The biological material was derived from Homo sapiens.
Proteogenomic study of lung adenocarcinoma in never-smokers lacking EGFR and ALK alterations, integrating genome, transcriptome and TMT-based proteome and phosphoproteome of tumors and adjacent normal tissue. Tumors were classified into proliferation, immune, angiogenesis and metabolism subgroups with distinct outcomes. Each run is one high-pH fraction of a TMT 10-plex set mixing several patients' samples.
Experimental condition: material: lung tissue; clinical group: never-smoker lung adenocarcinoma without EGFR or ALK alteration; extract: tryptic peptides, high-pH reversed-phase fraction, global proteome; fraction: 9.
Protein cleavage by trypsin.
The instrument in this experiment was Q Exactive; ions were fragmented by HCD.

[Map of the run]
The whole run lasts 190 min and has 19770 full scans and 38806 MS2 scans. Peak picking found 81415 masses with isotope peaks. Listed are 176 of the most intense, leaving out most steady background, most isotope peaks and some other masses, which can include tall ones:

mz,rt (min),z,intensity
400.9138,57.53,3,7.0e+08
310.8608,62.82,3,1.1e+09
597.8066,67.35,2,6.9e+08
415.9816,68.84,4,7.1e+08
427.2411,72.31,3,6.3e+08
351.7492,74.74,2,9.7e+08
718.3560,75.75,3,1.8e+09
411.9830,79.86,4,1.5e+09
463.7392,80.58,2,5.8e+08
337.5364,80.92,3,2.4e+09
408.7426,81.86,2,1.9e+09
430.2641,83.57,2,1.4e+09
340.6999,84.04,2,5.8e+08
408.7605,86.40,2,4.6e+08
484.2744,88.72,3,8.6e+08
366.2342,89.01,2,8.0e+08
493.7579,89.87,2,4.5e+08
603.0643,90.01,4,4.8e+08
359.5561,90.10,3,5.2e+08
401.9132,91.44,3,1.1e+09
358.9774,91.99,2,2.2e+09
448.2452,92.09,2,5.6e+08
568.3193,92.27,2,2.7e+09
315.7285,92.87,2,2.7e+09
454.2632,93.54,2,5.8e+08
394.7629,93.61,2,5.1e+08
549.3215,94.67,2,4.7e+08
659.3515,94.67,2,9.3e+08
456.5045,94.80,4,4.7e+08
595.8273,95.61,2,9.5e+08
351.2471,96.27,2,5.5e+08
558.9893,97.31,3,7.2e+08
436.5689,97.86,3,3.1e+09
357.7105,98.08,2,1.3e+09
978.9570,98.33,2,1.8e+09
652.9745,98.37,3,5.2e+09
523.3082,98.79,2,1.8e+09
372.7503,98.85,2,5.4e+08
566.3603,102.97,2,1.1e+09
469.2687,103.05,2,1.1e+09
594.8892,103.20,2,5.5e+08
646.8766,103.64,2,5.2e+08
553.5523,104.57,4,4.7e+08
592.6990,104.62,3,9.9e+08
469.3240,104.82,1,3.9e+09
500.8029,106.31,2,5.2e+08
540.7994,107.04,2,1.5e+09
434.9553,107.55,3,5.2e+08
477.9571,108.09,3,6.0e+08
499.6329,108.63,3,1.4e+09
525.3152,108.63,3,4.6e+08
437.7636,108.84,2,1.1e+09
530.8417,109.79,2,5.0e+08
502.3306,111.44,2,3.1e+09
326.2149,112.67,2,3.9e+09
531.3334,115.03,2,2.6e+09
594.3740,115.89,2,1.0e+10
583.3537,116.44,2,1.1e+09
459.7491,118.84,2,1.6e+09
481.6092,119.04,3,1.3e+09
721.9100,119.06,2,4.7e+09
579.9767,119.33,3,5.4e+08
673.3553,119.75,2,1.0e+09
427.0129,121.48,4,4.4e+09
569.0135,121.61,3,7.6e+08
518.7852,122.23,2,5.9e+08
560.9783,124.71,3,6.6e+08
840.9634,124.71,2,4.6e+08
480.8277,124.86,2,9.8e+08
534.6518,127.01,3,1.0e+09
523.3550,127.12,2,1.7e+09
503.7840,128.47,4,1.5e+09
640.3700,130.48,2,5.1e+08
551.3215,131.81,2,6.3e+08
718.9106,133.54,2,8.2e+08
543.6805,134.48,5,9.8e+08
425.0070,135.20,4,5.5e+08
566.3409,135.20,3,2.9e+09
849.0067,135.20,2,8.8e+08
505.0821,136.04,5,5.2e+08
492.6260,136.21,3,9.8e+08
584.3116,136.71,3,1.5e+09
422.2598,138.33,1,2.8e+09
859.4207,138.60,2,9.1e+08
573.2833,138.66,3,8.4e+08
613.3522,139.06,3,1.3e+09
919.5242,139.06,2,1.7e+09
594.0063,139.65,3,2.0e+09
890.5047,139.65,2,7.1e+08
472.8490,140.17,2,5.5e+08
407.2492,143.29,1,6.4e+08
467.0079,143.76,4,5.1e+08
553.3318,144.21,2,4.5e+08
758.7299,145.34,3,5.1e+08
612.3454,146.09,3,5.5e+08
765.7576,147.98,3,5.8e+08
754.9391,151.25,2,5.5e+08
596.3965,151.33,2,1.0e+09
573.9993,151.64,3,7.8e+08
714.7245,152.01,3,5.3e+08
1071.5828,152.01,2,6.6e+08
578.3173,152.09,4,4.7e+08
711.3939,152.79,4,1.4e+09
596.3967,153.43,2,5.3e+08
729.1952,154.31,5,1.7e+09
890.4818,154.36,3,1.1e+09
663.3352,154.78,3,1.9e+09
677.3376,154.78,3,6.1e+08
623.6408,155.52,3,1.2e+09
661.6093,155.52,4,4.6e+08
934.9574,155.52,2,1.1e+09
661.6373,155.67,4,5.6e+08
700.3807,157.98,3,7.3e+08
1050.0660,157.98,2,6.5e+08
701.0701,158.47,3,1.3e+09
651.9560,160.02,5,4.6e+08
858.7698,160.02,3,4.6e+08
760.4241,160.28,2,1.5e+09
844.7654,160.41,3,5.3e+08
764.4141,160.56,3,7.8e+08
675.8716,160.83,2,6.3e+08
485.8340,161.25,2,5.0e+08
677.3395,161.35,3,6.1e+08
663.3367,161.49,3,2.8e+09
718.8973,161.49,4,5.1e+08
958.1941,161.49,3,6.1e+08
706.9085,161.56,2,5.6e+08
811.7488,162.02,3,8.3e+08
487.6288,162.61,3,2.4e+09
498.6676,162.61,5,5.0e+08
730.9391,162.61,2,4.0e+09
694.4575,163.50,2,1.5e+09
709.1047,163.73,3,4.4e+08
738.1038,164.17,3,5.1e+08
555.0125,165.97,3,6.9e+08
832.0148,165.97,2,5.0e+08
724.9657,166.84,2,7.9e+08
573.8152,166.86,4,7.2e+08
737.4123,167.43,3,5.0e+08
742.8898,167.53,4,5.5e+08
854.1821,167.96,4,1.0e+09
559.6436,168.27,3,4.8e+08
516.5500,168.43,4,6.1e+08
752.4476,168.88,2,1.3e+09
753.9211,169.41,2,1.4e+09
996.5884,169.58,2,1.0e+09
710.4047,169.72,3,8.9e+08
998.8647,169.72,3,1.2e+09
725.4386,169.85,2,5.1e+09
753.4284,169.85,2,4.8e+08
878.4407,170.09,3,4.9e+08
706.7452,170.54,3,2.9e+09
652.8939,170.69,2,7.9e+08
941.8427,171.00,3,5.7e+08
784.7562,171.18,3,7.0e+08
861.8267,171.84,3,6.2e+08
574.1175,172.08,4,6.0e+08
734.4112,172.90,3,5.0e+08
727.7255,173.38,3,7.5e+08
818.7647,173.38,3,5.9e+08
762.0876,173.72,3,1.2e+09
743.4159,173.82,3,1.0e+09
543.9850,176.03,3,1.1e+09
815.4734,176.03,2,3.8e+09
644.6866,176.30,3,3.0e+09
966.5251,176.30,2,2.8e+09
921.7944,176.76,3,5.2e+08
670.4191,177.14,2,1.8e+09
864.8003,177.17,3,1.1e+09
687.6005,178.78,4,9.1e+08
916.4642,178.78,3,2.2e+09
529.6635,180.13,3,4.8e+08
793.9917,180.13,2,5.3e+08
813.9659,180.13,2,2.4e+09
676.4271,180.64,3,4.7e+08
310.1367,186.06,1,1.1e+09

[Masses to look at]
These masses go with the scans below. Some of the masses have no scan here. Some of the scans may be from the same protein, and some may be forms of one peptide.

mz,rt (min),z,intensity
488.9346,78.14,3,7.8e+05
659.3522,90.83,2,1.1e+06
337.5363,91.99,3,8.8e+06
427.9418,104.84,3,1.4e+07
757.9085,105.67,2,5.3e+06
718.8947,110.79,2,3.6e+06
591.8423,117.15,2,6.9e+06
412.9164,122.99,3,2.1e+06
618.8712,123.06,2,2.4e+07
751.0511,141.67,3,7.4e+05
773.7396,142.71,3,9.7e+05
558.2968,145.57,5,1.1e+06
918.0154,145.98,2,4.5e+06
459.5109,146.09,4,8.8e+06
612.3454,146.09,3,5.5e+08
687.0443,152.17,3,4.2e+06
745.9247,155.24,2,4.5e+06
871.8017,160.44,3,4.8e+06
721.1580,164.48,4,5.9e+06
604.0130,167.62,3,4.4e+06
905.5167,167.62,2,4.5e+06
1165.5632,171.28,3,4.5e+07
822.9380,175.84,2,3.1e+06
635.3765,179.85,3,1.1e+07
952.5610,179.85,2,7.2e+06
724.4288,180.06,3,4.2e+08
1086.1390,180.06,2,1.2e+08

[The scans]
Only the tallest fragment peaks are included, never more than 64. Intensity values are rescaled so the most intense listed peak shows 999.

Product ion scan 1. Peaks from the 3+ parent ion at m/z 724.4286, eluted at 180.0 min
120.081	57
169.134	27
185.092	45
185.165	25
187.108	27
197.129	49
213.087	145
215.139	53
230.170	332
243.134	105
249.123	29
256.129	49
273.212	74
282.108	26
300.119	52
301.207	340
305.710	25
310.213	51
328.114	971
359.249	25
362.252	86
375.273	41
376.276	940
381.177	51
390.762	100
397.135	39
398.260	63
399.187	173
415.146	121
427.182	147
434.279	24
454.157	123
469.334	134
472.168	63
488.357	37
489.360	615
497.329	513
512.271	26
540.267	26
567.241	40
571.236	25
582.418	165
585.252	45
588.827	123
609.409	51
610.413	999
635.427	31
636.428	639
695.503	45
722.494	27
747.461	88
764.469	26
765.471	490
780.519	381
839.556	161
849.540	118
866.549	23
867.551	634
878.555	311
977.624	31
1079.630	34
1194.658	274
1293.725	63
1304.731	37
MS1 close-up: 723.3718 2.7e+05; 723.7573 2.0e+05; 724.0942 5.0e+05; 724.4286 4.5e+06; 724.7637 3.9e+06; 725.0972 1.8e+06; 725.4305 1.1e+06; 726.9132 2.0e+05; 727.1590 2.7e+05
Candidate: (tmt)-APVILGSPDDVLEFLK(tmt) 99%
Fragment matches: imm F 120.081; int(PV-CO) 169.134; int(SP) 185.092; int(PV) 197.129; int(PD) 213.087; int(LE-CO) 215.139; tag ion 230.170; int(LE) 243.134; a1+ 273.212; int(SPD-H2O) 282.108; int(SPD) 300.119; b1+ 301.207; int(PVI) 310.213; int(PDD) 328.114; y1-NH3+ 359.249; y1+ 376.276; b2+ 398.260; int(SPDD) 415.146; int(PDDV) 427.182; a3+ 469.334; y2+ 489.360; b3+ 497.329; int(PDDVL) 540.267; a4+ 582.418; b4+ 610.413; y3+ 636.428; y4-H2O+ 747.461; y4+ 765.471; b6+ 780.519; a7+ 839.556; b7-H2O+ 849.540; b7+ 867.551; y5+ 878.555; y6+ 977.624; b9+ 1079.630; b10+ 1194.658; b11+ 1293.725; y9+ 1304.731

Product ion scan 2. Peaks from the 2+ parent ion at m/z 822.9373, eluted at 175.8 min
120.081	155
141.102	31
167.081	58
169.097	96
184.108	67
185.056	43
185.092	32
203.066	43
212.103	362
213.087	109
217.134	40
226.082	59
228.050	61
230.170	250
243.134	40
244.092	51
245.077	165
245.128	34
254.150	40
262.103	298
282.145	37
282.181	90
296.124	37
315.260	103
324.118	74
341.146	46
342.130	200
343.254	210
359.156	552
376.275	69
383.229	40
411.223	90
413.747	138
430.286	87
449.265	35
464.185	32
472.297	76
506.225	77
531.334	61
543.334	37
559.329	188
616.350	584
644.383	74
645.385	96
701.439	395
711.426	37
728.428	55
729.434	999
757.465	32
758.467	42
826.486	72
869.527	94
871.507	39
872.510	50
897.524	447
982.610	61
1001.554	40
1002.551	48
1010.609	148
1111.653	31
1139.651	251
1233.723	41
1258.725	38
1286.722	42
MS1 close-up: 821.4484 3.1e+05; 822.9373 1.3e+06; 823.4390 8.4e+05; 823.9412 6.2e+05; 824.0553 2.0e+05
Candidate: (tmt)-ISEGLPALEFPNE 99%
Fragment matches: imm F 120.081; int(PA-CO) 141.102; int(PA) 169.097; int(PN-CO) 184.108; int(PN) 212.103; int(FP-CO) 217.134; tag ion 230.170; int(LE) 243.134; y2-H2O+ 244.092; y2-NH3+ 245.077; int(FP) 245.128; y2+ 262.103; int(LPA) 282.181; a1+ 315.260; y3-H2O+ 341.146; y3-NH3+ 342.130; b1+ 343.254; y3+ 359.156; int(PALE) 411.223; b2+ 430.286; y4+ 506.225; a3+ 531.334; b3+ 559.329; b4+ 616.350; a5+ 701.439; b5-H2O+ 711.426; b5+ 729.434; b6+ 826.486; a7+ 869.527; b7+ 897.524; a8+ 982.610; b8+ 1010.609; a9+ 1111.653; b9+ 1139.651; a10+ 1258.725; b10+ 1286.722

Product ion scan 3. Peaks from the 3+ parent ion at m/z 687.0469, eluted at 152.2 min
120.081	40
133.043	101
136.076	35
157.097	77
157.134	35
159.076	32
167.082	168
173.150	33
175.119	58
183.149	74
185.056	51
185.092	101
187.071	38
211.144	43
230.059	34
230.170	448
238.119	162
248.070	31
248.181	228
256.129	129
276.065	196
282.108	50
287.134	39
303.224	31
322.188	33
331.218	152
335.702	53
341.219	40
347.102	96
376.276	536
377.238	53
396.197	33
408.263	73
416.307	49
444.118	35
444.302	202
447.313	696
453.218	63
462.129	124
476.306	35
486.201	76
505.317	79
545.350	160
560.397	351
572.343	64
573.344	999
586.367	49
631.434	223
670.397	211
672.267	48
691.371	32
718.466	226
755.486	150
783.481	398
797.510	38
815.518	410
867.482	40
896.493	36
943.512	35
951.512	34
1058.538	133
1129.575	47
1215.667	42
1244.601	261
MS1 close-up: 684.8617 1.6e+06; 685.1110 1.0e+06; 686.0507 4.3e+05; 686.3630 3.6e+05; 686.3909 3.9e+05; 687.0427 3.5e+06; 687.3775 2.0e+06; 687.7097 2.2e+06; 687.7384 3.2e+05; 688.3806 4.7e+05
Candidate: (tmt)-TLEPIC(cam)DADPSALAK(tmt) 90%
Fragment matches: imm C(cam) 133.043; int(PS-CO) 157.097; int(SA) 159.076; int(PS-H2O) 167.082; int(PI-CO) 183.149; int(PS) 185.092; int(DA) 187.071; int(PI) 211.144; tag ion 230.170; int(PSA-H2O) 238.119; int(C(cam)D-CO) 248.070; int(PSA) 256.129; int(C(cam)D) 276.065; a1+ 303.224; b1+ 331.218; int(C(cam)DA) 347.102; y1+ 376.276; y6++ 408.263; a2+ 416.307; b2+ 444.302; y2+ 447.313; int(C(cam)DAD) 462.129; int(PIC(cam)D) 486.201; a3+ 545.350; y3+ 560.397; b3+ 573.344; y4+ 631.434; b4+ 670.397; int(PIC(cam)DAD) 672.267; y5+ 718.466; a5+ 755.486; b5+ 783.481; y6-H2O+ 797.510; y6+ 815.518; b6+ 943.512; b7+ 1058.538; b8+ 1129.575; b9+ 1244.601

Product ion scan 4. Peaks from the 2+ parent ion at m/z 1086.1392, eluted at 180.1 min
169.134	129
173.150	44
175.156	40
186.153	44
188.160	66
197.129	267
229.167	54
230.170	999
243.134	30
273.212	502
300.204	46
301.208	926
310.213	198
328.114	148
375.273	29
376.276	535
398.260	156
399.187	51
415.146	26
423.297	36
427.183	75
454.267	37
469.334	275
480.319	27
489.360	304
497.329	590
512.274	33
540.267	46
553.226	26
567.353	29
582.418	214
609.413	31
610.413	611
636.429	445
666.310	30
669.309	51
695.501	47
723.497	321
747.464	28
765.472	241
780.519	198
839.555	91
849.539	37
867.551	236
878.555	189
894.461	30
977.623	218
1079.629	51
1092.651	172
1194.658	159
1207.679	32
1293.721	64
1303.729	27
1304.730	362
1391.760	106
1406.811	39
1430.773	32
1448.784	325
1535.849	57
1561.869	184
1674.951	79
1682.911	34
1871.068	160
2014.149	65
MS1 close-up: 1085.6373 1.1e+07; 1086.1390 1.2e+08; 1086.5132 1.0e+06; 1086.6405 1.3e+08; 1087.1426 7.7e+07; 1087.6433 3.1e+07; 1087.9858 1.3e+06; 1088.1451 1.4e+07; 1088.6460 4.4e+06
Same neutral mass as scan 1, in a different charge state and at about the same time. The peaks in common include scan 1's b11+, y1+, y2+, y3+, y4+, y5+, y6+ and y9+.
Candidate: (tmt)-APVILGSPDDVLEFLK(tmt) 99%
Fragment matches: int(PV-CO) 169.134; int(PV) 197.129; tag ion 230.170; int(LE) 243.134; a1+ 273.212; b1+ 301.208; int(PVI) 310.213; int(PDD) 328.114; y1+ 376.276; b2+ 398.260; int(SPDD) 415.146; int(PVIL) 423.297; int(PDDV) 427.183; a3+ 469.334; int(PVILG) 480.319; y2+ 489.360; b3+ 497.329; int(PDDVL) 540.267; int(PVILGS) 567.353; a4+ 582.418; b4+ 610.413; y3+ 636.429; int(PDDVLE) 669.309; a5+ 695.501; b5+ 723.497; y4-H2O+ 747.464; y4+ 765.472; b6+ 780.519; a7+ 839.555; b7-H2O+ 849.539; b7+ 867.551; y5+ 878.555; y6+ 977.623; b9+ 1079.629; y7+ 1092.651; b10+ 1194.658; y8+ 1207.679; b11+ 1293.721; y9+ 1304.730; y10+ 1391.760; b12+ 1406.811; y11-H2O+ 1430.773; y11+ 1448.784; b13+ 1535.849; y12+ 1561.869; y13+ 1674.951; b14+ 1682.911; y15+ 1871.068

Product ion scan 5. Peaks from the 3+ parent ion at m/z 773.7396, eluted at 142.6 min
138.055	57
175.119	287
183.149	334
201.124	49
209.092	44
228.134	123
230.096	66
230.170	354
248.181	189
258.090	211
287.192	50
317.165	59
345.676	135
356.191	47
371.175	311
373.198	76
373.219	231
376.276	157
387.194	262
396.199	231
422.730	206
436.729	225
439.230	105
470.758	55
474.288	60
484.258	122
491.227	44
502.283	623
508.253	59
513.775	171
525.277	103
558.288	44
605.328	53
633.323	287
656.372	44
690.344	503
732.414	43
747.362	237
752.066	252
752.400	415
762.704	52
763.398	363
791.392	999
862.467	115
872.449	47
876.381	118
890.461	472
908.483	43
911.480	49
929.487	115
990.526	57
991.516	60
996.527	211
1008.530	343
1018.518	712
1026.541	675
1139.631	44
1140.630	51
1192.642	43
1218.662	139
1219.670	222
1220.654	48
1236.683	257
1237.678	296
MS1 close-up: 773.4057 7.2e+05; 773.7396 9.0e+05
Candidate: (tmt)-GSQMGTVQPIPC(cam)LLSM(ox)PTR via the M+1 peak 80%; else (tmt)-GSQMGTVQPIP(ox)C(cam)LLSMPTR via the M+1 peak 5%
Fragment matches (best match): y1+ 175.119; tag ion 230.170; b1+ 287.192; y3-NH3+ 356.191; int(IPC(cam)) 371.175; y3+ 373.219; a3+ 474.288; int(IPC(cam)L) 484.258; b3+ 502.283; a4+ 605.328; b4+ 633.323; y6-CH4SO+ 656.372; b5+ 690.344; precursor-CH4SO+++ 752.066; precursor-CH4SO+++ 13C 752.400; a6+ 763.398; b6+ 791.392; a7+ 862.467; b7-H2O+ 872.449; b7+ 890.461; y8-CH4SO+ 929.487; a8+ 990.526; b8+ 1018.518; y9-CH4SO+ 1026.541; y10-CH4SO+ 1139.631; y10-CH4SO+ 13C 1140.630; y11-CH4SO+ 1236.683; y11-CH4SO+ 13C 1237.678

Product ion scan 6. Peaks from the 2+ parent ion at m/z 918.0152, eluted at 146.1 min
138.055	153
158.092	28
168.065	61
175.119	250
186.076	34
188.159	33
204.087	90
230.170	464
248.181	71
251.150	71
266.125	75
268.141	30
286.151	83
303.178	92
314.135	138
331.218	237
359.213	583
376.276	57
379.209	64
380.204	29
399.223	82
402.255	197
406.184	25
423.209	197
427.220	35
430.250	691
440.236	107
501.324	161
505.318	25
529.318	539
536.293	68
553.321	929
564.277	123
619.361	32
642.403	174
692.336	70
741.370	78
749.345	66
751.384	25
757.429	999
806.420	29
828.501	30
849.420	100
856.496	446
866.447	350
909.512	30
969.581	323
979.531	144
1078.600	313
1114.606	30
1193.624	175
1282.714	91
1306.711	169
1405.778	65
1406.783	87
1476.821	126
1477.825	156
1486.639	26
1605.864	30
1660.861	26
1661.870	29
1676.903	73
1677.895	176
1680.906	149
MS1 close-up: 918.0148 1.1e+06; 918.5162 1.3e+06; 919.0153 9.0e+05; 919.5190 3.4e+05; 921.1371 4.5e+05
Candidate: (tmt)-EAVLDVIPTDIHQR 99%
Fragment matches: y1-NH3+ 158.092; y1+ 175.119; tag ion 230.170; int(IH) 251.150; int(HQ) 266.125; y2-NH3+ 286.151; y2+ 303.178; int(PTD) 314.135; a1+ 331.218; b1+ 359.213; int(IHQ) 379.209; int(AVLD) 399.223; a2+ 402.255; y3-NH3+ 423.209; int(IPTD) 427.220; b2+ 430.250; y3+ 440.236; a3+ 501.324; b3+ 529.318; y4-NH3+ 536.293; y4+ 553.321; int(PTDIH) 564.277; b4+ 642.403; int(PTDIHQ) 692.336; y6-H2O+ 751.384; b5+ 757.429; a6+ 828.501; y7-NH3+ 849.420; b6+ 856.496; y7+ 866.447; b7+ 969.581; y8+ 979.531; y9+ 1078.600; y10+ 1193.624; b10+ 1282.714; y11+ 1306.711; y12+ 1405.778; y12+ 13C 1406.783; y13+ 1476.821; y13+ 13C 1477.825

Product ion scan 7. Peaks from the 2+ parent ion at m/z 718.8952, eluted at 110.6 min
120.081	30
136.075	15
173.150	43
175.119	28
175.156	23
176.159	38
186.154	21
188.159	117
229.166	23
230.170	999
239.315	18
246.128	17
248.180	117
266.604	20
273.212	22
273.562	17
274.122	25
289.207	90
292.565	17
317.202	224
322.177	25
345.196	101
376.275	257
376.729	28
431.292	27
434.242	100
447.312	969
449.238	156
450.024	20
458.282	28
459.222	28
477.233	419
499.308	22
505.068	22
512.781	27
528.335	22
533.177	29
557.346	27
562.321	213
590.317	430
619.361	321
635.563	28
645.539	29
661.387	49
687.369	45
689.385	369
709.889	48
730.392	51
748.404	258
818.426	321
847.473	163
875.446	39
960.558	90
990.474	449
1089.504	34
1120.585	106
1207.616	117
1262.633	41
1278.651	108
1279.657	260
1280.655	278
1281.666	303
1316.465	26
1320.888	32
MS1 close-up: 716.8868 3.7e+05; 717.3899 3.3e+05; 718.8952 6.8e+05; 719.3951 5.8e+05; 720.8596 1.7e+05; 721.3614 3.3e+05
Candidate: (tmt)-SC(cam)LVEGDAK(tmt) 99%
Fragment matches: tag ion 230.170; int(C(cam)L-CO) 246.128; int(C(cam)L) 274.122; a1+ 289.207; b1+ 317.202; y1+ 376.275; y2+ 447.312; a2+ 449.238; b2-H2O+ 459.222; b2+ 477.233; a3+ 562.321; b3+ 590.317; y4+ 619.361; a4+ 661.387; b4+ 689.385; precursor-H2O++ 709.889; y5-H2O+ 730.392; y5+ 748.404; b5+ 818.426; y6+ 847.473; b6+ 875.446; y7+ 960.558; b7+ 990.474; y8+ 1120.585

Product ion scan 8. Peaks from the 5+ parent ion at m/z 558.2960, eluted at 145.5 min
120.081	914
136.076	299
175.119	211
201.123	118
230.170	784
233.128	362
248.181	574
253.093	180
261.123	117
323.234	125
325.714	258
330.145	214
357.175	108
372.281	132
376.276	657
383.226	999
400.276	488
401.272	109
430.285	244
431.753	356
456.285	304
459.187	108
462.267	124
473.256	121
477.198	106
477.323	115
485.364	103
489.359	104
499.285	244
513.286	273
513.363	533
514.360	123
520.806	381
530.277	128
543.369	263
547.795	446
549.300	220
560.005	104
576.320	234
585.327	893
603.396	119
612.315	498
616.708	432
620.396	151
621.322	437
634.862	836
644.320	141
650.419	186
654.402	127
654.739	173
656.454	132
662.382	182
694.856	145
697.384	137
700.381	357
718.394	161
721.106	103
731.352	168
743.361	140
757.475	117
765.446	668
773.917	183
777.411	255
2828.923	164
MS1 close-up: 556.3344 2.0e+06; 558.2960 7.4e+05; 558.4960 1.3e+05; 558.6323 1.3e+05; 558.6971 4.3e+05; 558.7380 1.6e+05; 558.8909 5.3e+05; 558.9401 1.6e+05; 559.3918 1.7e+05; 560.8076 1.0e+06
Candidate: (tmt)-GIIHDPYSEFMVEEHELRK(tmt) 99%
Fragment matches: imm F 120.081; imm Y 136.076; tag ion 230.170; int(PY-CO) 233.128; int(HD) 253.093; int(PY) 261.123; y3++ 323.234; b4++ 325.714; a2+ 372.281; y1+ 376.276; b5++ 383.226; b2+ 400.276; b6++ 431.753; y5++ 456.285; int(PYSE) 477.198; a3+ 485.364; b7++ 513.286; b3+ 513.363; y6++ 520.806; b8-H2O++ 547.795; y7-H2O++ 576.320; y7++ 585.327; b9-H2O++ 612.315; b9++ 621.322; y8++ 634.862; b4+ 650.419; b10++ 694.856; y9++ 700.381; y4-NH3+ 757.475; b5+ 765.446; y10++ 773.917

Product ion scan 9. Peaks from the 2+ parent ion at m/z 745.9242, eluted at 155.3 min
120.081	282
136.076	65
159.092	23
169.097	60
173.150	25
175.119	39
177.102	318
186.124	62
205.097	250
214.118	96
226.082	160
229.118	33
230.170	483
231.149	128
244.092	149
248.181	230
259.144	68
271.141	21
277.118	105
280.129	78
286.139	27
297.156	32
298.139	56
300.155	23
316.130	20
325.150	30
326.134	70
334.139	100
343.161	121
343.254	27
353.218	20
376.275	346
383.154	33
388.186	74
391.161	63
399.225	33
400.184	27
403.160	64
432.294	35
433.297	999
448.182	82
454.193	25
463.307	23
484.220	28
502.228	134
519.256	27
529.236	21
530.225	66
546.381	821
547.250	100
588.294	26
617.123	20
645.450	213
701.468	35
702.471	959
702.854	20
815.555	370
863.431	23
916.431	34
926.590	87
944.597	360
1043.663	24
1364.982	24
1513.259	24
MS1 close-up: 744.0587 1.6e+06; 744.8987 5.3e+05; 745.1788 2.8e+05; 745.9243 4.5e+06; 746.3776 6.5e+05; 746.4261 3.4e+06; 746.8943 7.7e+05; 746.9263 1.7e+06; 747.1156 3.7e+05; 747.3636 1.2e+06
Candidate: GFENVELGVIGK(tmt) 99%
Fragment matches: imm F 120.081; a2+ 177.102; int(NV-CO) 186.124; b2+ 205.097; int(NV) 214.118; int(EN-H2O) 226.082; int(VE) 229.118; tag ion 230.170; int(EN) 244.092; int(FE) 277.118; int(ELG) 300.155; b3-H2O+ 316.130; int(ENV-H2O) 325.150; b3+ 334.139; int(ENV) 343.161; y1+ 376.275; int(FEN) 391.161; int(VELG) 399.225; y2+ 433.297; b4+ 448.182; a5+ 519.256; b5-H2O+ 529.236; b5-NH3+ 530.225; y3+ 546.381; b5+ 547.250; y4+ 645.450; y5+ 702.471; y6+ 815.555; y7-H2O+ 926.590; y7+ 944.597; y8+ 1043.663

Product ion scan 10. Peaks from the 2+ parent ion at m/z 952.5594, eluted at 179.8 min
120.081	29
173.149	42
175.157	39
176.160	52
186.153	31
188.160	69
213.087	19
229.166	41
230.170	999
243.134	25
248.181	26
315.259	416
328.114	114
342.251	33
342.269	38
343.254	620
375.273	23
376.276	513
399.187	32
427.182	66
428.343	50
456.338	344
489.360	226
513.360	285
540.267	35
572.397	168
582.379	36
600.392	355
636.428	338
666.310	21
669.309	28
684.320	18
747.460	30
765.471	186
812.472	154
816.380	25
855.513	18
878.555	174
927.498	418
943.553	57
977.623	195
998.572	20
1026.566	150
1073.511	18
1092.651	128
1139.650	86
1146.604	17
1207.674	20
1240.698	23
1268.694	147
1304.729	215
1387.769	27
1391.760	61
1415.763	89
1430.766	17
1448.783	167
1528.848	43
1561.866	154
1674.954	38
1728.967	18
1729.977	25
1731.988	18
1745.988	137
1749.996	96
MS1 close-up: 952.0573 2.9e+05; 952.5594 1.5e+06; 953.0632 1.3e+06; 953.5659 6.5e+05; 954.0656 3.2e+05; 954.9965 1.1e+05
Against scan 4, this peptide measures about 267.16 Da lighter. Shared peaks include scan 4's y5+, y6+, y7+, y8+, y9+, y10+, y11+ and y12+. Moved by the same mass: scan 4's b4+ to 343.254 (b1+ here), b5+ to 456.338 (b2+ here), b6+ to 513.360 (b3+ here), b7+ to 600.392 (b4+ here), b9+ to 812.472 (b6+ here).
Candidate: (tmt)-ILGSPDDVLEFLK(tmt) 99%
Fragment matches: imm F 120.081; int(PD) 213.087; tag ion 230.170; int(LE) 243.134; a1+ 315.259; int(PDD) 328.114; b1+ 343.254; y1+ 376.276; int(PDDV) 427.182; a2+ 428.343; b2+ 456.338; y2+ 489.360; b3+ 513.360; int(PDDVL) 540.267; a4+ 572.397; b4-H2O+ 582.379; b4+ 600.392; y3+ 636.428; int(PDDVLE) 669.309; y4-H2O+ 747.460; y4+ 765.471; b6+ 812.472; y5+ 878.555; b7+ 927.498; precursor-H2O++ 943.553; y6+ 977.623; a8+ 998.572; b8+ 1026.566; y7+ 1092.651; b9+ 1139.650; y8+ 1207.674; a10+ 1240.698; b10+ 1268.694; y9+ 1304.729; a11+ 1387.769; y10+ 1391.760; b11+ 1415.763; y11-H2O+ 1430.766; y11+ 1448.783; b12+ 1528.848; y12+ 1561.866

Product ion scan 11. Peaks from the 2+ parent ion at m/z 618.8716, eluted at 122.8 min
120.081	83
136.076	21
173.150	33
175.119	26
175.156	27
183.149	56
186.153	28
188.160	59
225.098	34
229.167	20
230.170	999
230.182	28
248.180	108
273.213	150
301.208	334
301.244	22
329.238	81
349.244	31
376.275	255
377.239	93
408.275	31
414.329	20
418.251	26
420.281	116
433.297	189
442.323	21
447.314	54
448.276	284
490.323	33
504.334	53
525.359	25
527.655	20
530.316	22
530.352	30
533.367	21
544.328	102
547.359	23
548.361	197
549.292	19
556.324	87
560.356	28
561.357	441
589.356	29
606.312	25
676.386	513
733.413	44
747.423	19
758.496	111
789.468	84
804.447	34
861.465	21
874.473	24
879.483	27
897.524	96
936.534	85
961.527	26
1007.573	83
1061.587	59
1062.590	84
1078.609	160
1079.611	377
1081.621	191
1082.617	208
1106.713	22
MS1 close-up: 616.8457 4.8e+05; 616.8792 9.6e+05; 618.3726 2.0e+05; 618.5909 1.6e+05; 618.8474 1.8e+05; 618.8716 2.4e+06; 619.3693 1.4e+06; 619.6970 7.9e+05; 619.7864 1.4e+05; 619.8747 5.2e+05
Candidate: (tmt)-AFIDQGK(tmt) 90%; else (tmt)-AFIGENK(tmt) 5%
Fragment matches (best match): imm F 120.081; tag ion 230.170; a1+ 273.213; b1+ 301.208; y1+ 376.275; a2+ 420.281; y2+ 433.297; b2+ 448.276; a3+ 533.367; y3-NH3+ 544.328; b3+ 561.357; b4+ 676.386; y5+ 789.468; b5+ 804.447; b6+ 861.465; y6+ 936.534

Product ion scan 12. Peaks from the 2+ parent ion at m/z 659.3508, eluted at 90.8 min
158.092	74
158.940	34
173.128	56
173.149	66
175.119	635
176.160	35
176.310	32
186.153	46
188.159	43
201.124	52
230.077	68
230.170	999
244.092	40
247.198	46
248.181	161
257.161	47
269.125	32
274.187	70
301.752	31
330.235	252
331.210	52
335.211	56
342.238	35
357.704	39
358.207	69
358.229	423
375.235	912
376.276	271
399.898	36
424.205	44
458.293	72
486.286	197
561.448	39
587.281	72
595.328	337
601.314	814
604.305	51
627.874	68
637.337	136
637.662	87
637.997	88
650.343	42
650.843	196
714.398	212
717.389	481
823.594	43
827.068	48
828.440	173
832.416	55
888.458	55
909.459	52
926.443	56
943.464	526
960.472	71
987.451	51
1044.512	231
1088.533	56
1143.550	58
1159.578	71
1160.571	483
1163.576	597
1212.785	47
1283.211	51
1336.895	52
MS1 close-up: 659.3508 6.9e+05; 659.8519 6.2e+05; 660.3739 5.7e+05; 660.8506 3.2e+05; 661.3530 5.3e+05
Candidate: (tmt)-QQDINDTVR 99%
Fragment matches: y1-NH3+ 158.092; int(TV-CO) 173.128; y1+ 175.119; int(TV) 201.124; int(ND) 230.077; tag ion 230.170; int(QD) 244.092; y2-NH3+ 257.161; y2+ 274.187; a1+ 330.235; y3-NH3+ 358.207; b1+ 358.229; y3+ 375.235; a2+ 458.293; b2+ 486.286; y5-NH3+ 587.281; b3+ 601.314; y5+ 604.305; precursor-H2O++ 650.343; precursor-NH3++ 650.843; b4+ 714.398; y6+ 717.389; b5+ 828.440; y7+ 832.416; b6-NH3+ 926.443; b6+ 943.464; y8+ 960.472; b7+ 1044.512

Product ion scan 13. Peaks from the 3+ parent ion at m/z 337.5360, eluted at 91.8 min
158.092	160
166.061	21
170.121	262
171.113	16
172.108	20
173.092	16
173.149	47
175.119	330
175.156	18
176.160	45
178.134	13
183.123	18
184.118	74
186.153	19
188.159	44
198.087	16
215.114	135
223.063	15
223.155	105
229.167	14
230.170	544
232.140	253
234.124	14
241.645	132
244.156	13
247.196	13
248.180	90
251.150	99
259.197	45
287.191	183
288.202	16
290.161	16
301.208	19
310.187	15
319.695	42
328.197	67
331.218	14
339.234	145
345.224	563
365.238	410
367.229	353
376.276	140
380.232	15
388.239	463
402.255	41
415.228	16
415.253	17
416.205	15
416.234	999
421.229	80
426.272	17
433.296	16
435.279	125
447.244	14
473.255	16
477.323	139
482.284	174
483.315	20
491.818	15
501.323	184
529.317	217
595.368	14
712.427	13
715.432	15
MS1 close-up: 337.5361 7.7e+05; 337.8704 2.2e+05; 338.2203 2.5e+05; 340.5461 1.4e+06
Candidate: (tmt)-GEIHLGR 99%
Fragment matches: y1-NH3+ 158.092; int(LG) 171.113; y1+ 175.119; y2-NH3+ 215.114; int(IH-CO) 223.155; tag ion 230.170; y2+ 232.140; y4++ 241.645; int(IH) 251.150; a1+ 259.197; b1+ 287.191; y3-NH3+ 328.197; y3+ 345.224; a2+ 388.239; b2+ 416.234; y4+ 482.284; a3+ 501.323; b3+ 529.317; y5+ 595.368

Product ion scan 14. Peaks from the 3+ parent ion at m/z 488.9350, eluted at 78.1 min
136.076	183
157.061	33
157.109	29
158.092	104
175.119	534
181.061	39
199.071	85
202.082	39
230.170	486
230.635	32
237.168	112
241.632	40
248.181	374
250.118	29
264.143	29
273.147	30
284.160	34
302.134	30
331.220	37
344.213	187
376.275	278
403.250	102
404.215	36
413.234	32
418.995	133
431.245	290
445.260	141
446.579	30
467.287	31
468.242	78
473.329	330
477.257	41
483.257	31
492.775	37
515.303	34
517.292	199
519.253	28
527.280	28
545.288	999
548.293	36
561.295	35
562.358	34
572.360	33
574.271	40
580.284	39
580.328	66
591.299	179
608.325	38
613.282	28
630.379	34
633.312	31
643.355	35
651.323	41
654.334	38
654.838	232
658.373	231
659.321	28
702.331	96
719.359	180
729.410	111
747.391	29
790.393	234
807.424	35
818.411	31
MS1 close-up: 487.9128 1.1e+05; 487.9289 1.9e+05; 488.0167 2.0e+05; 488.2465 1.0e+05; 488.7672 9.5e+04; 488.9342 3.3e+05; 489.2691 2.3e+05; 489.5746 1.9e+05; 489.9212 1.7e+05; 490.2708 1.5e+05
Candidate: (tmt)-NSNIAQNYRR 99%
Fragment matches: imm Y 136.076; y1-H2O+ 157.109; y1-NH3+ 158.092; y1+ 175.119; int(SN) 202.082; tag ion 230.170; y2+ 331.220; b1+ 344.213; a2+ 403.250; y6++ 404.215; b2-H2O+ 413.234; b2+ 431.245; y3-NH3+ 477.257; precursor-NH3+++ 483.257; a3+ 517.292; b3-H2O+ 527.280; b3+ 545.288; y9++ 561.295; y4-NH3+ 591.299; y4+ 608.325; a4+ 630.379; b4+ 658.373; y5-NH3+ 719.359; b5+ 729.410; y6-NH3+ 790.393; y6+ 807.424

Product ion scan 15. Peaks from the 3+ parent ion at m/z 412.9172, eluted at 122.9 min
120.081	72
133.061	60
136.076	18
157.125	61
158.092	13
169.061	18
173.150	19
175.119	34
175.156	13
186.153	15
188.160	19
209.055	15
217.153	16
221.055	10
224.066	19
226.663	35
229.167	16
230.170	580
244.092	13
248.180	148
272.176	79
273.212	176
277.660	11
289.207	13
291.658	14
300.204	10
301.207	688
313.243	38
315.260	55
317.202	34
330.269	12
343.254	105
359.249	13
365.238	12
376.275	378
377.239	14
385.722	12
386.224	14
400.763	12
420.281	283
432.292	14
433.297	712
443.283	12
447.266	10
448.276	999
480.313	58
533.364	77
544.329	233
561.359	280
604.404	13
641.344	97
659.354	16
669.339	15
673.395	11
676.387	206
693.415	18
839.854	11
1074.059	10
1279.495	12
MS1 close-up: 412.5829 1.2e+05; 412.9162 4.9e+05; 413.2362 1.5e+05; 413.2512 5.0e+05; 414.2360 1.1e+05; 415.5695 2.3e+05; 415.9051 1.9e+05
The same neutral mass as scan 11, in a different charge state and at about the same time. Shared peaks include scan 11's b1+, b2+, b3+, b4+, y1+ and y2+.
Candidate: (tmt)-AFIDQGK(tmt) 99%
Fragment matches: imm F 120.081; y2++ 217.153; tag ion 230.170; int(DQ) 244.092; a1+ 273.212; b1+ 301.207; y1-NH3+ 359.249; y1+ 376.275; a2+ 420.281; y2+ 433.297; b2+ 448.276; a3+ 533.364; y3-NH3+ 544.329; b3+ 561.359; y4-NH3+ 659.354; b4+ 676.387

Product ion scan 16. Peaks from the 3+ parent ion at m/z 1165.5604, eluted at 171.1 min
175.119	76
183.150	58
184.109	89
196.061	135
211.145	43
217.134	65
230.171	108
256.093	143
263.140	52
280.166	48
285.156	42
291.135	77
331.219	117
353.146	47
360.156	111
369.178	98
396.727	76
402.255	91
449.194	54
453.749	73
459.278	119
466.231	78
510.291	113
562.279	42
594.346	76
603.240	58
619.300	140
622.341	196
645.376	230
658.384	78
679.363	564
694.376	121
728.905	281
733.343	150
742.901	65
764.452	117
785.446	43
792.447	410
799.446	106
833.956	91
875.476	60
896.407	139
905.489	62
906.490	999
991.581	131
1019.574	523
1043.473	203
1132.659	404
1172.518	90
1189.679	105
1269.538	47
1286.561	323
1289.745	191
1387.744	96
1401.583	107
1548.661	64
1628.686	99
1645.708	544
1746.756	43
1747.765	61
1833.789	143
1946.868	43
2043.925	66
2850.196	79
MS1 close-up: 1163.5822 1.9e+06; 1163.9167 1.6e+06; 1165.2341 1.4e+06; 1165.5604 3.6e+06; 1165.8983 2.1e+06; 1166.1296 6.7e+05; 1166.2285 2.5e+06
Candidate: (tmt)-TAGYGINILGM(ox)DPLSTPFDNEFYNGLC(cam)NR 99%
Fragment matches: y1+ 175.119; int(PL-CO) 183.150; int(PL) 211.145; tag ion 230.171; int(GIN) 285.156; b1+ 331.219; int(PFD) 360.156; b2+ 402.255; y3+ 449.194; b3+ 459.278; y4+ 562.279; a4+ 594.346; int(PFDNE) 603.240; y5+ 619.300; b4+ 622.341; b5+ 679.363; y6+ 733.343; a6+ 764.452; b6+ 792.447; y7+ 896.407; b7+ 906.490; a8+ 991.581; b8+ 1019.574; y8+ 1043.473; b9+ 1132.659; y9+ 1172.518; b10+ 1189.679; y10-NH3+ 1269.538; y10+ 1286.561; b12-CH4SO+ 1387.744; y11+ 1401.583; y12+ 1548.661; y13-NH3+ 1628.686; y13+ 1645.708; y14+ 1746.756; y14+ 13C 1747.765; y15+ 1833.789; y16+ 1946.868; y17+ 2043.925

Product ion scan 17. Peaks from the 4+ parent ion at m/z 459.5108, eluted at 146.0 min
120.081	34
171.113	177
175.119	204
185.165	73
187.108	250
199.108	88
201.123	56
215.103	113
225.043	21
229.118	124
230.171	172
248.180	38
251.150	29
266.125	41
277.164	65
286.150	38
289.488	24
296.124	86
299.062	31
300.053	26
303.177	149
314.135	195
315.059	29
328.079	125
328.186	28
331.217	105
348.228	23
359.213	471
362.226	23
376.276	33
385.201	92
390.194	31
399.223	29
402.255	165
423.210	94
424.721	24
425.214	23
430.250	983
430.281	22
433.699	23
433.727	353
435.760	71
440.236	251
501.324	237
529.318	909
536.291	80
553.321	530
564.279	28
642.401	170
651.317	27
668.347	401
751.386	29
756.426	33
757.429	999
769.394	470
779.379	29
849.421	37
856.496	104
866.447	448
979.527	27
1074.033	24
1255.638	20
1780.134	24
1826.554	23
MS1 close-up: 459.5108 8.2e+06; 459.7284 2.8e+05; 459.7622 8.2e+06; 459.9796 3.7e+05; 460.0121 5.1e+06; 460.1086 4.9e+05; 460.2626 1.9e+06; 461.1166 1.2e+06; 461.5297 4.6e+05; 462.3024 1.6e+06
The same neutral mass as scan 6, in a different charge state and at about the same time. Shared peaks include that scan's b5+, b6+, y1+, y2+, y3+, y4+, y7+ and y8+.
Candidate: (tmt)-EAVLDVIPTDIHQR 99%
Fragment matches: int(AV) 171.113; y1+ 175.119; int(DV-CO) 187.108; int(PT) 199.108; int(LD-CO) 201.123; int(DV) 215.103; int(LD) 229.118; tag ion 230.171; int(IH) 251.150; int(HQ) 266.125; y4++ 277.164; y2-NH3+ 286.150; y7+++ 289.488; int(PTD-H2O) 296.124; y2+ 303.177; int(PTD) 314.135; int(VLD) 328.186; a1+ 331.217; b1+ 359.213; y6++ 385.201; int(AVLD) 399.223; a2+ 402.255; y3-NH3+ 423.210; y7-H2O++ 424.721; y7-NH3++ 425.214; b2+ 430.250; y7++ 433.727; y3+ 440.236; a3+ 501.324; b3+ 529.318; y4-NH3+ 536.291; y4+ 553.321; int(PTDIH) 564.279; b4+ 642.401; y5-NH3+ 651.317; y5+ 668.347; y6-H2O+ 751.386; b5+ 757.429; y6+ 769.394; y7-NH3+ 849.421; b6+ 856.496; y7+ 866.447; y8+ 979.527

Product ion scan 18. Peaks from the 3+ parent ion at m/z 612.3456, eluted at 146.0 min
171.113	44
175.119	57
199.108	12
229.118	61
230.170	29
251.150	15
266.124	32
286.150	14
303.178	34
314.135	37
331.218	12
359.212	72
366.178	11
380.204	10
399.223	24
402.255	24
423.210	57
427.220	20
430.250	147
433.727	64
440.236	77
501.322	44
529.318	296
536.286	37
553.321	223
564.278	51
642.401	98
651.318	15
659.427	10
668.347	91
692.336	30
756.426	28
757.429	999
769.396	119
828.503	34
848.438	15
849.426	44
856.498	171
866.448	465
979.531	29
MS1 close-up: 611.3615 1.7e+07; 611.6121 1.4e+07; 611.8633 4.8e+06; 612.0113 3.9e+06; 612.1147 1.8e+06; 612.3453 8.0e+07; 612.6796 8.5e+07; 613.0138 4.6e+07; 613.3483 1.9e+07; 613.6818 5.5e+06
Same neutral mass as scan 17, in a different charge state and at about the same time. The peaks in common include scan 17's y2+, y3+, y4+, y5+, y6+, y7+, y7++ and y8+.
Candidate: (tmt)-EAVLDVIPTDIHQR 99%
Fragment matches: int(AV) 171.113; y1+ 175.119; int(PT) 199.108; int(LD) 229.118; tag ion 230.170; int(IH) 251.150; int(HQ) 266.124; y2-NH3+ 286.150; y2+ 303.178; int(PTD) 314.135; a1+ 331.218; b1+ 359.212; int(DIH) 366.178; int(AVLD) 399.223; a2+ 402.255; y3-NH3+ 423.210; int(IPTD) 427.220; b2+ 430.250; y7++ 433.727; y3+ 440.236; a3+ 501.322; b3+ 529.318; y4+ 553.321; int(PTDIH) 564.278; b4+ 642.401; y5-NH3+ 651.318; y5+ 668.347; int(PTDIHQ) 692.336; b5+ 757.429; y6+ 769.396; a6+ 828.503; y7-H2O+ 848.438; y7-NH3+ 849.426; b6+ 856.498; y7+ 866.448; y8+ 979.531

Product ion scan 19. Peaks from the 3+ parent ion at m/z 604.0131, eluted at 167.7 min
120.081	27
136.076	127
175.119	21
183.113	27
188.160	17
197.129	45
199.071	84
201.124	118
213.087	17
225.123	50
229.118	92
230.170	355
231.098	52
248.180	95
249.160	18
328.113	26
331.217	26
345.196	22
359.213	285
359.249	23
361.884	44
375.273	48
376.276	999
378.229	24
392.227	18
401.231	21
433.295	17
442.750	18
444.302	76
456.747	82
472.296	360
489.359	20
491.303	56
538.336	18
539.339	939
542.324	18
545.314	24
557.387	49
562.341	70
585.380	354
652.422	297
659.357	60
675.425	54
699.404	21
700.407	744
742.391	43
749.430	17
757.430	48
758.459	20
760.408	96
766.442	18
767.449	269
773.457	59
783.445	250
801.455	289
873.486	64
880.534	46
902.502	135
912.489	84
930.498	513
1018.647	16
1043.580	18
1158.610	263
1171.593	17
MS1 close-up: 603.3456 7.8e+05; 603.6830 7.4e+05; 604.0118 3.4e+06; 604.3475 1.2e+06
Candidate: (tmt)-ELLDTELDLYK(tmt) 99%
Fragment matches: imm Y 136.076; int(LD-CO) 201.124; int(TE-H2O) 213.087; int(LD) 229.118; tag ion 230.170; int(TE) 231.098; a1+ 331.217; b1+ 359.213; y1-NH3+ 359.249; y1+ 376.276; a2+ 444.302; b2+ 472.296; y2+ 539.339; a3+ 557.387; b3+ 585.380; y3+ 652.422; b4+ 700.407; y4+ 767.449; a5+ 773.457; b5-H2O+ 783.445; b5+ 801.455; y5+ 880.534; a6+ 902.502; b6-H2O+ 912.489; b6+ 930.498; b7+ 1043.580; b8+ 1158.610

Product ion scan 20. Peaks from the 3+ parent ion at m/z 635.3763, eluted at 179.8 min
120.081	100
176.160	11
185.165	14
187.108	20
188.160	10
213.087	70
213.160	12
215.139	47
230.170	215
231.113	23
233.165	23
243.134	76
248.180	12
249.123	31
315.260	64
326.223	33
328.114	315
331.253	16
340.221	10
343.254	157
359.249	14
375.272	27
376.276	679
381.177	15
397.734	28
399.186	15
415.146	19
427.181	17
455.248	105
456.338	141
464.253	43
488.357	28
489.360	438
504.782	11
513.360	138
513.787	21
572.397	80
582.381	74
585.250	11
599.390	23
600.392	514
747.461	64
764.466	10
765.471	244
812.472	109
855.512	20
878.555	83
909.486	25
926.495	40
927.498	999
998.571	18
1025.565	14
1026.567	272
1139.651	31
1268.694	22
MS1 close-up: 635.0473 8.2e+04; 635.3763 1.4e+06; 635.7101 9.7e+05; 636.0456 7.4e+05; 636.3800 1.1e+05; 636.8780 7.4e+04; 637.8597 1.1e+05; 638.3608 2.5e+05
Same neutral mass as scan 10, at another charge and at about the same time. The peaks in common include scan 10's b7+, b8+, b9+, b10+, y1+, y2+, y4+ and y5+.
Candidate: (tmt)-ILGSPDDVLEFLK(tmt) 99%
Fragment matches: imm F 120.081; int(VL-CO) 185.165; int(PD) 213.087; int(VL) 213.160; int(LE-CO) 215.139; tag ion 230.170; int(LE) 243.134; a1+ 315.260; int(PDD) 328.114; b1+ 343.254; y1-NH3+ 359.249; y1+ 376.276; int(SPDD) 415.146; int(PDDV) 427.181; b2+ 456.338; y2+ 489.360; b3+ 513.360; a4+ 572.397; b4-H2O+ 582.381; b4+ 600.392; y4-H2O+ 747.461; y4+ 765.471; b6+ 812.472; y5+ 878.555; b7-H2O+ 909.486; b7+ 927.498; a8+ 998.571; b8+ 1026.567; b9+ 1139.651; b10+ 1268.694

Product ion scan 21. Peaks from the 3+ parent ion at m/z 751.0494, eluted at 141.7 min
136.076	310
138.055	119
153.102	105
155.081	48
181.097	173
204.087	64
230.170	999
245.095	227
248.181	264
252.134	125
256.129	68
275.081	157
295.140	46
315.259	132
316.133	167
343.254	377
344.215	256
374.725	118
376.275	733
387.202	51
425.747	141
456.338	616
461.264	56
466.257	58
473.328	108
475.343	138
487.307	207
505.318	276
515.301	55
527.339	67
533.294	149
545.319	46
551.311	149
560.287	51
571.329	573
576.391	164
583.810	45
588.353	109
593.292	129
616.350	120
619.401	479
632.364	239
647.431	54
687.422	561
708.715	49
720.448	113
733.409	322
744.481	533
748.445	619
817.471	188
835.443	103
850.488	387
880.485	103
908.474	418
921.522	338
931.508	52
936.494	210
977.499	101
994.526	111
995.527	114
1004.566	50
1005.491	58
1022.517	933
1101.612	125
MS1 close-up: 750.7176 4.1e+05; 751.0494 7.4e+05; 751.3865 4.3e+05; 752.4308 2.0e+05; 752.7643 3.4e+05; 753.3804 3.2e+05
Candidate: (tmt)-LLYEC(cam)NPM(ox)AYVM(ox)EK(tmt) 90%
Fragment matches: imm Y 136.076; tag ion 230.170; a1+ 315.259; int(PM(ox)A) 316.133; b1+ 343.254; y1+ 376.275; b2+ 456.338; y2-H2O+ 487.307; y2+ 505.318; y3-CH4SO+ 588.353; b3+ 619.401; y4-CH4SO+ 687.422; a4+ 720.448; y4-H2O+ 733.409; b4+ 748.445; y5-CH4SO+ 850.488; a5+ 880.485; b5+ 908.474; y6-CH4SO+ 921.522; a6+ 994.526; a6+ 13C 995.527; b6-NH3+ 1005.491; b6+ 1022.517

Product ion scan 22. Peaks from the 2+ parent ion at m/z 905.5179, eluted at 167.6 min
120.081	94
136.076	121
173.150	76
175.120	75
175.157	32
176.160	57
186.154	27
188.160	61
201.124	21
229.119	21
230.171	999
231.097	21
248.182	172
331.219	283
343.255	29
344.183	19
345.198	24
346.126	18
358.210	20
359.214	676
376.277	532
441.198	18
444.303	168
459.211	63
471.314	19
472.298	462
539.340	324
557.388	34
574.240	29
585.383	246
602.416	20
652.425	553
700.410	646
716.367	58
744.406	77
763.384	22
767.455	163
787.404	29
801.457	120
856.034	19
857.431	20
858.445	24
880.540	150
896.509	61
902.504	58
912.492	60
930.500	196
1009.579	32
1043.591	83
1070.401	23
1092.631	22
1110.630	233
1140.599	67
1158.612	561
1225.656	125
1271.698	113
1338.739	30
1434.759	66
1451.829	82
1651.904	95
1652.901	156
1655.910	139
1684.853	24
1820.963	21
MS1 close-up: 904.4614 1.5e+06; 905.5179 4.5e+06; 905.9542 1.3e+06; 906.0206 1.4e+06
Same neutral mass as scan 19, at another charge and at about the same time. Recurring here: scan 19's b6+, b7+, b8+, y1+, y2+, y3+, y4+ and y5+.
Candidate: (tmt)-ELLDTELDLYK(tmt) 99%
Fragment matches: imm Y 136.076; int(LD-CO) 201.124; int(LD) 229.119; tag ion 230.171; int(TE) 231.097; a1+ 331.219; int(TEL) 344.183; int(DTE) 346.126; b1+ 359.214; y1+ 376.277; a2+ 444.303; int(LDTE) 459.211; b2+ 472.298; y2+ 539.340; a3+ 557.388; b3+ 585.383; y3+ 652.425; b4+ 700.410; y4+ 767.455; b5+ 801.457; y5+ 880.540; precursor-H2O++ 896.509; a6+ 902.504; b6-H2O+ 912.492; b6+ 930.500; y6+ 1009.579; b7+ 1043.591; y7+ 1110.630; b8-H2O+ 1140.599; b8+ 1158.612; y8+ 1225.656; b9+ 1271.698; y9+ 1338.739; b10+ 1434.759; y10+ 1451.829

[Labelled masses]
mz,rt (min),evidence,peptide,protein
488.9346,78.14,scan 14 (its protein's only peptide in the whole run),(tmt)-NSNIAQNYRR,MTSS2 (rests on one peptide)
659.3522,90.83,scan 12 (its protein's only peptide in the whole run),(tmt)-QQDINDTVR,MTERF4 (rests on one peptide)
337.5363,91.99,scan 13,(tmt)-GEIHLGR,C9
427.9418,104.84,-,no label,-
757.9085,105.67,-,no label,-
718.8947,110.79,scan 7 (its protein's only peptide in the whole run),(tmt)-SC(cam)LVEGDAK(tmt),PTPN12 (rests on one peptide)
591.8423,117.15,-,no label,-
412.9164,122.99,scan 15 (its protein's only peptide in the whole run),(tmt)-AFIDQGK(tmt),AK3 (rests on one peptide)
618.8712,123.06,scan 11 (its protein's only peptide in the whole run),(tmt)-AFIDQGK(tmt),AK3 (rests on one peptide)
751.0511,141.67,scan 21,(tmt)-LLYEC(cam)NPM(ox)AYVM(ox)EK(tmt),FBP1
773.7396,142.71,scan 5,(tmt)-GSQMGTVQPIPC(cam)LLSM(ox)PTR via the M+1 peak (site uncertain),FAM120A
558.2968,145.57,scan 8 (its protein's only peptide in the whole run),(tmt)-GIIHDPYSEFMVEEHELRK(tmt),TUBGCP2 (rests on one peptide)
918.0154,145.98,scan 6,(tmt)-EAVLDVIPTDIHQR,FBP1
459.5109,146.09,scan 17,(tmt)-EAVLDVIPTDIHQR,FBP1
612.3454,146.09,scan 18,(tmt)-EAVLDVIPTDIHQR,FBP1
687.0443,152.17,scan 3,(tmt)-TLEPIC(cam)DADPSALAK(tmt),RBM26
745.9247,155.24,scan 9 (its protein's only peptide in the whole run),GFENVELGVIGK(tmt),FAM177A1 (rests on one peptide)
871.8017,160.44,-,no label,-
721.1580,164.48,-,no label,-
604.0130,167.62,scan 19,(tmt)-ELLDTELDLYK(tmt),RBM26
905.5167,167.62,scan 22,(tmt)-ELLDTELDLYK(tmt),RBM26
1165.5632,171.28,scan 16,(tmt)-TAGYGINILGM(ox)DPLSTPFDNEFYNGLC(cam)NR,C9
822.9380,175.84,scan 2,(tmt)-ISEGLPALEFPNE,C9
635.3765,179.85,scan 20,(tmt)-ILGSPDDVLEFLK(tmt),FBP1
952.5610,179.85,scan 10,(tmt)-ILGSPDDVLEFLK(tmt),FBP1
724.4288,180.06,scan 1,(tmt)-APVILGSPDDVLEFLK(tmt),FBP1
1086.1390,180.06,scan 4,(tmt)-APVILGSPDDVLEFLK(tmt),FBP1

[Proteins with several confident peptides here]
- Scans 1, 4, 6, 10, 17, 18, 20 and 21: 4 peptides of Fructose-1,6-bisphosphatase 1 (FBP1, P09467). These scans cover residues 278-291 and 301-330 of its 338 residues.
- Scans 2, 13 and 16: 3 peptides of Complement component C9 (C9, P02748). These scans cover residues 155-183, 299-305 and 546-558 of its 559 residues.
- Scans 3, 19 and 22: 2 peptides of RNA-binding protein 26 (RBM26, Q5T8P6). These scans cover residues 20-34 and 813-823 of its 1007 residues.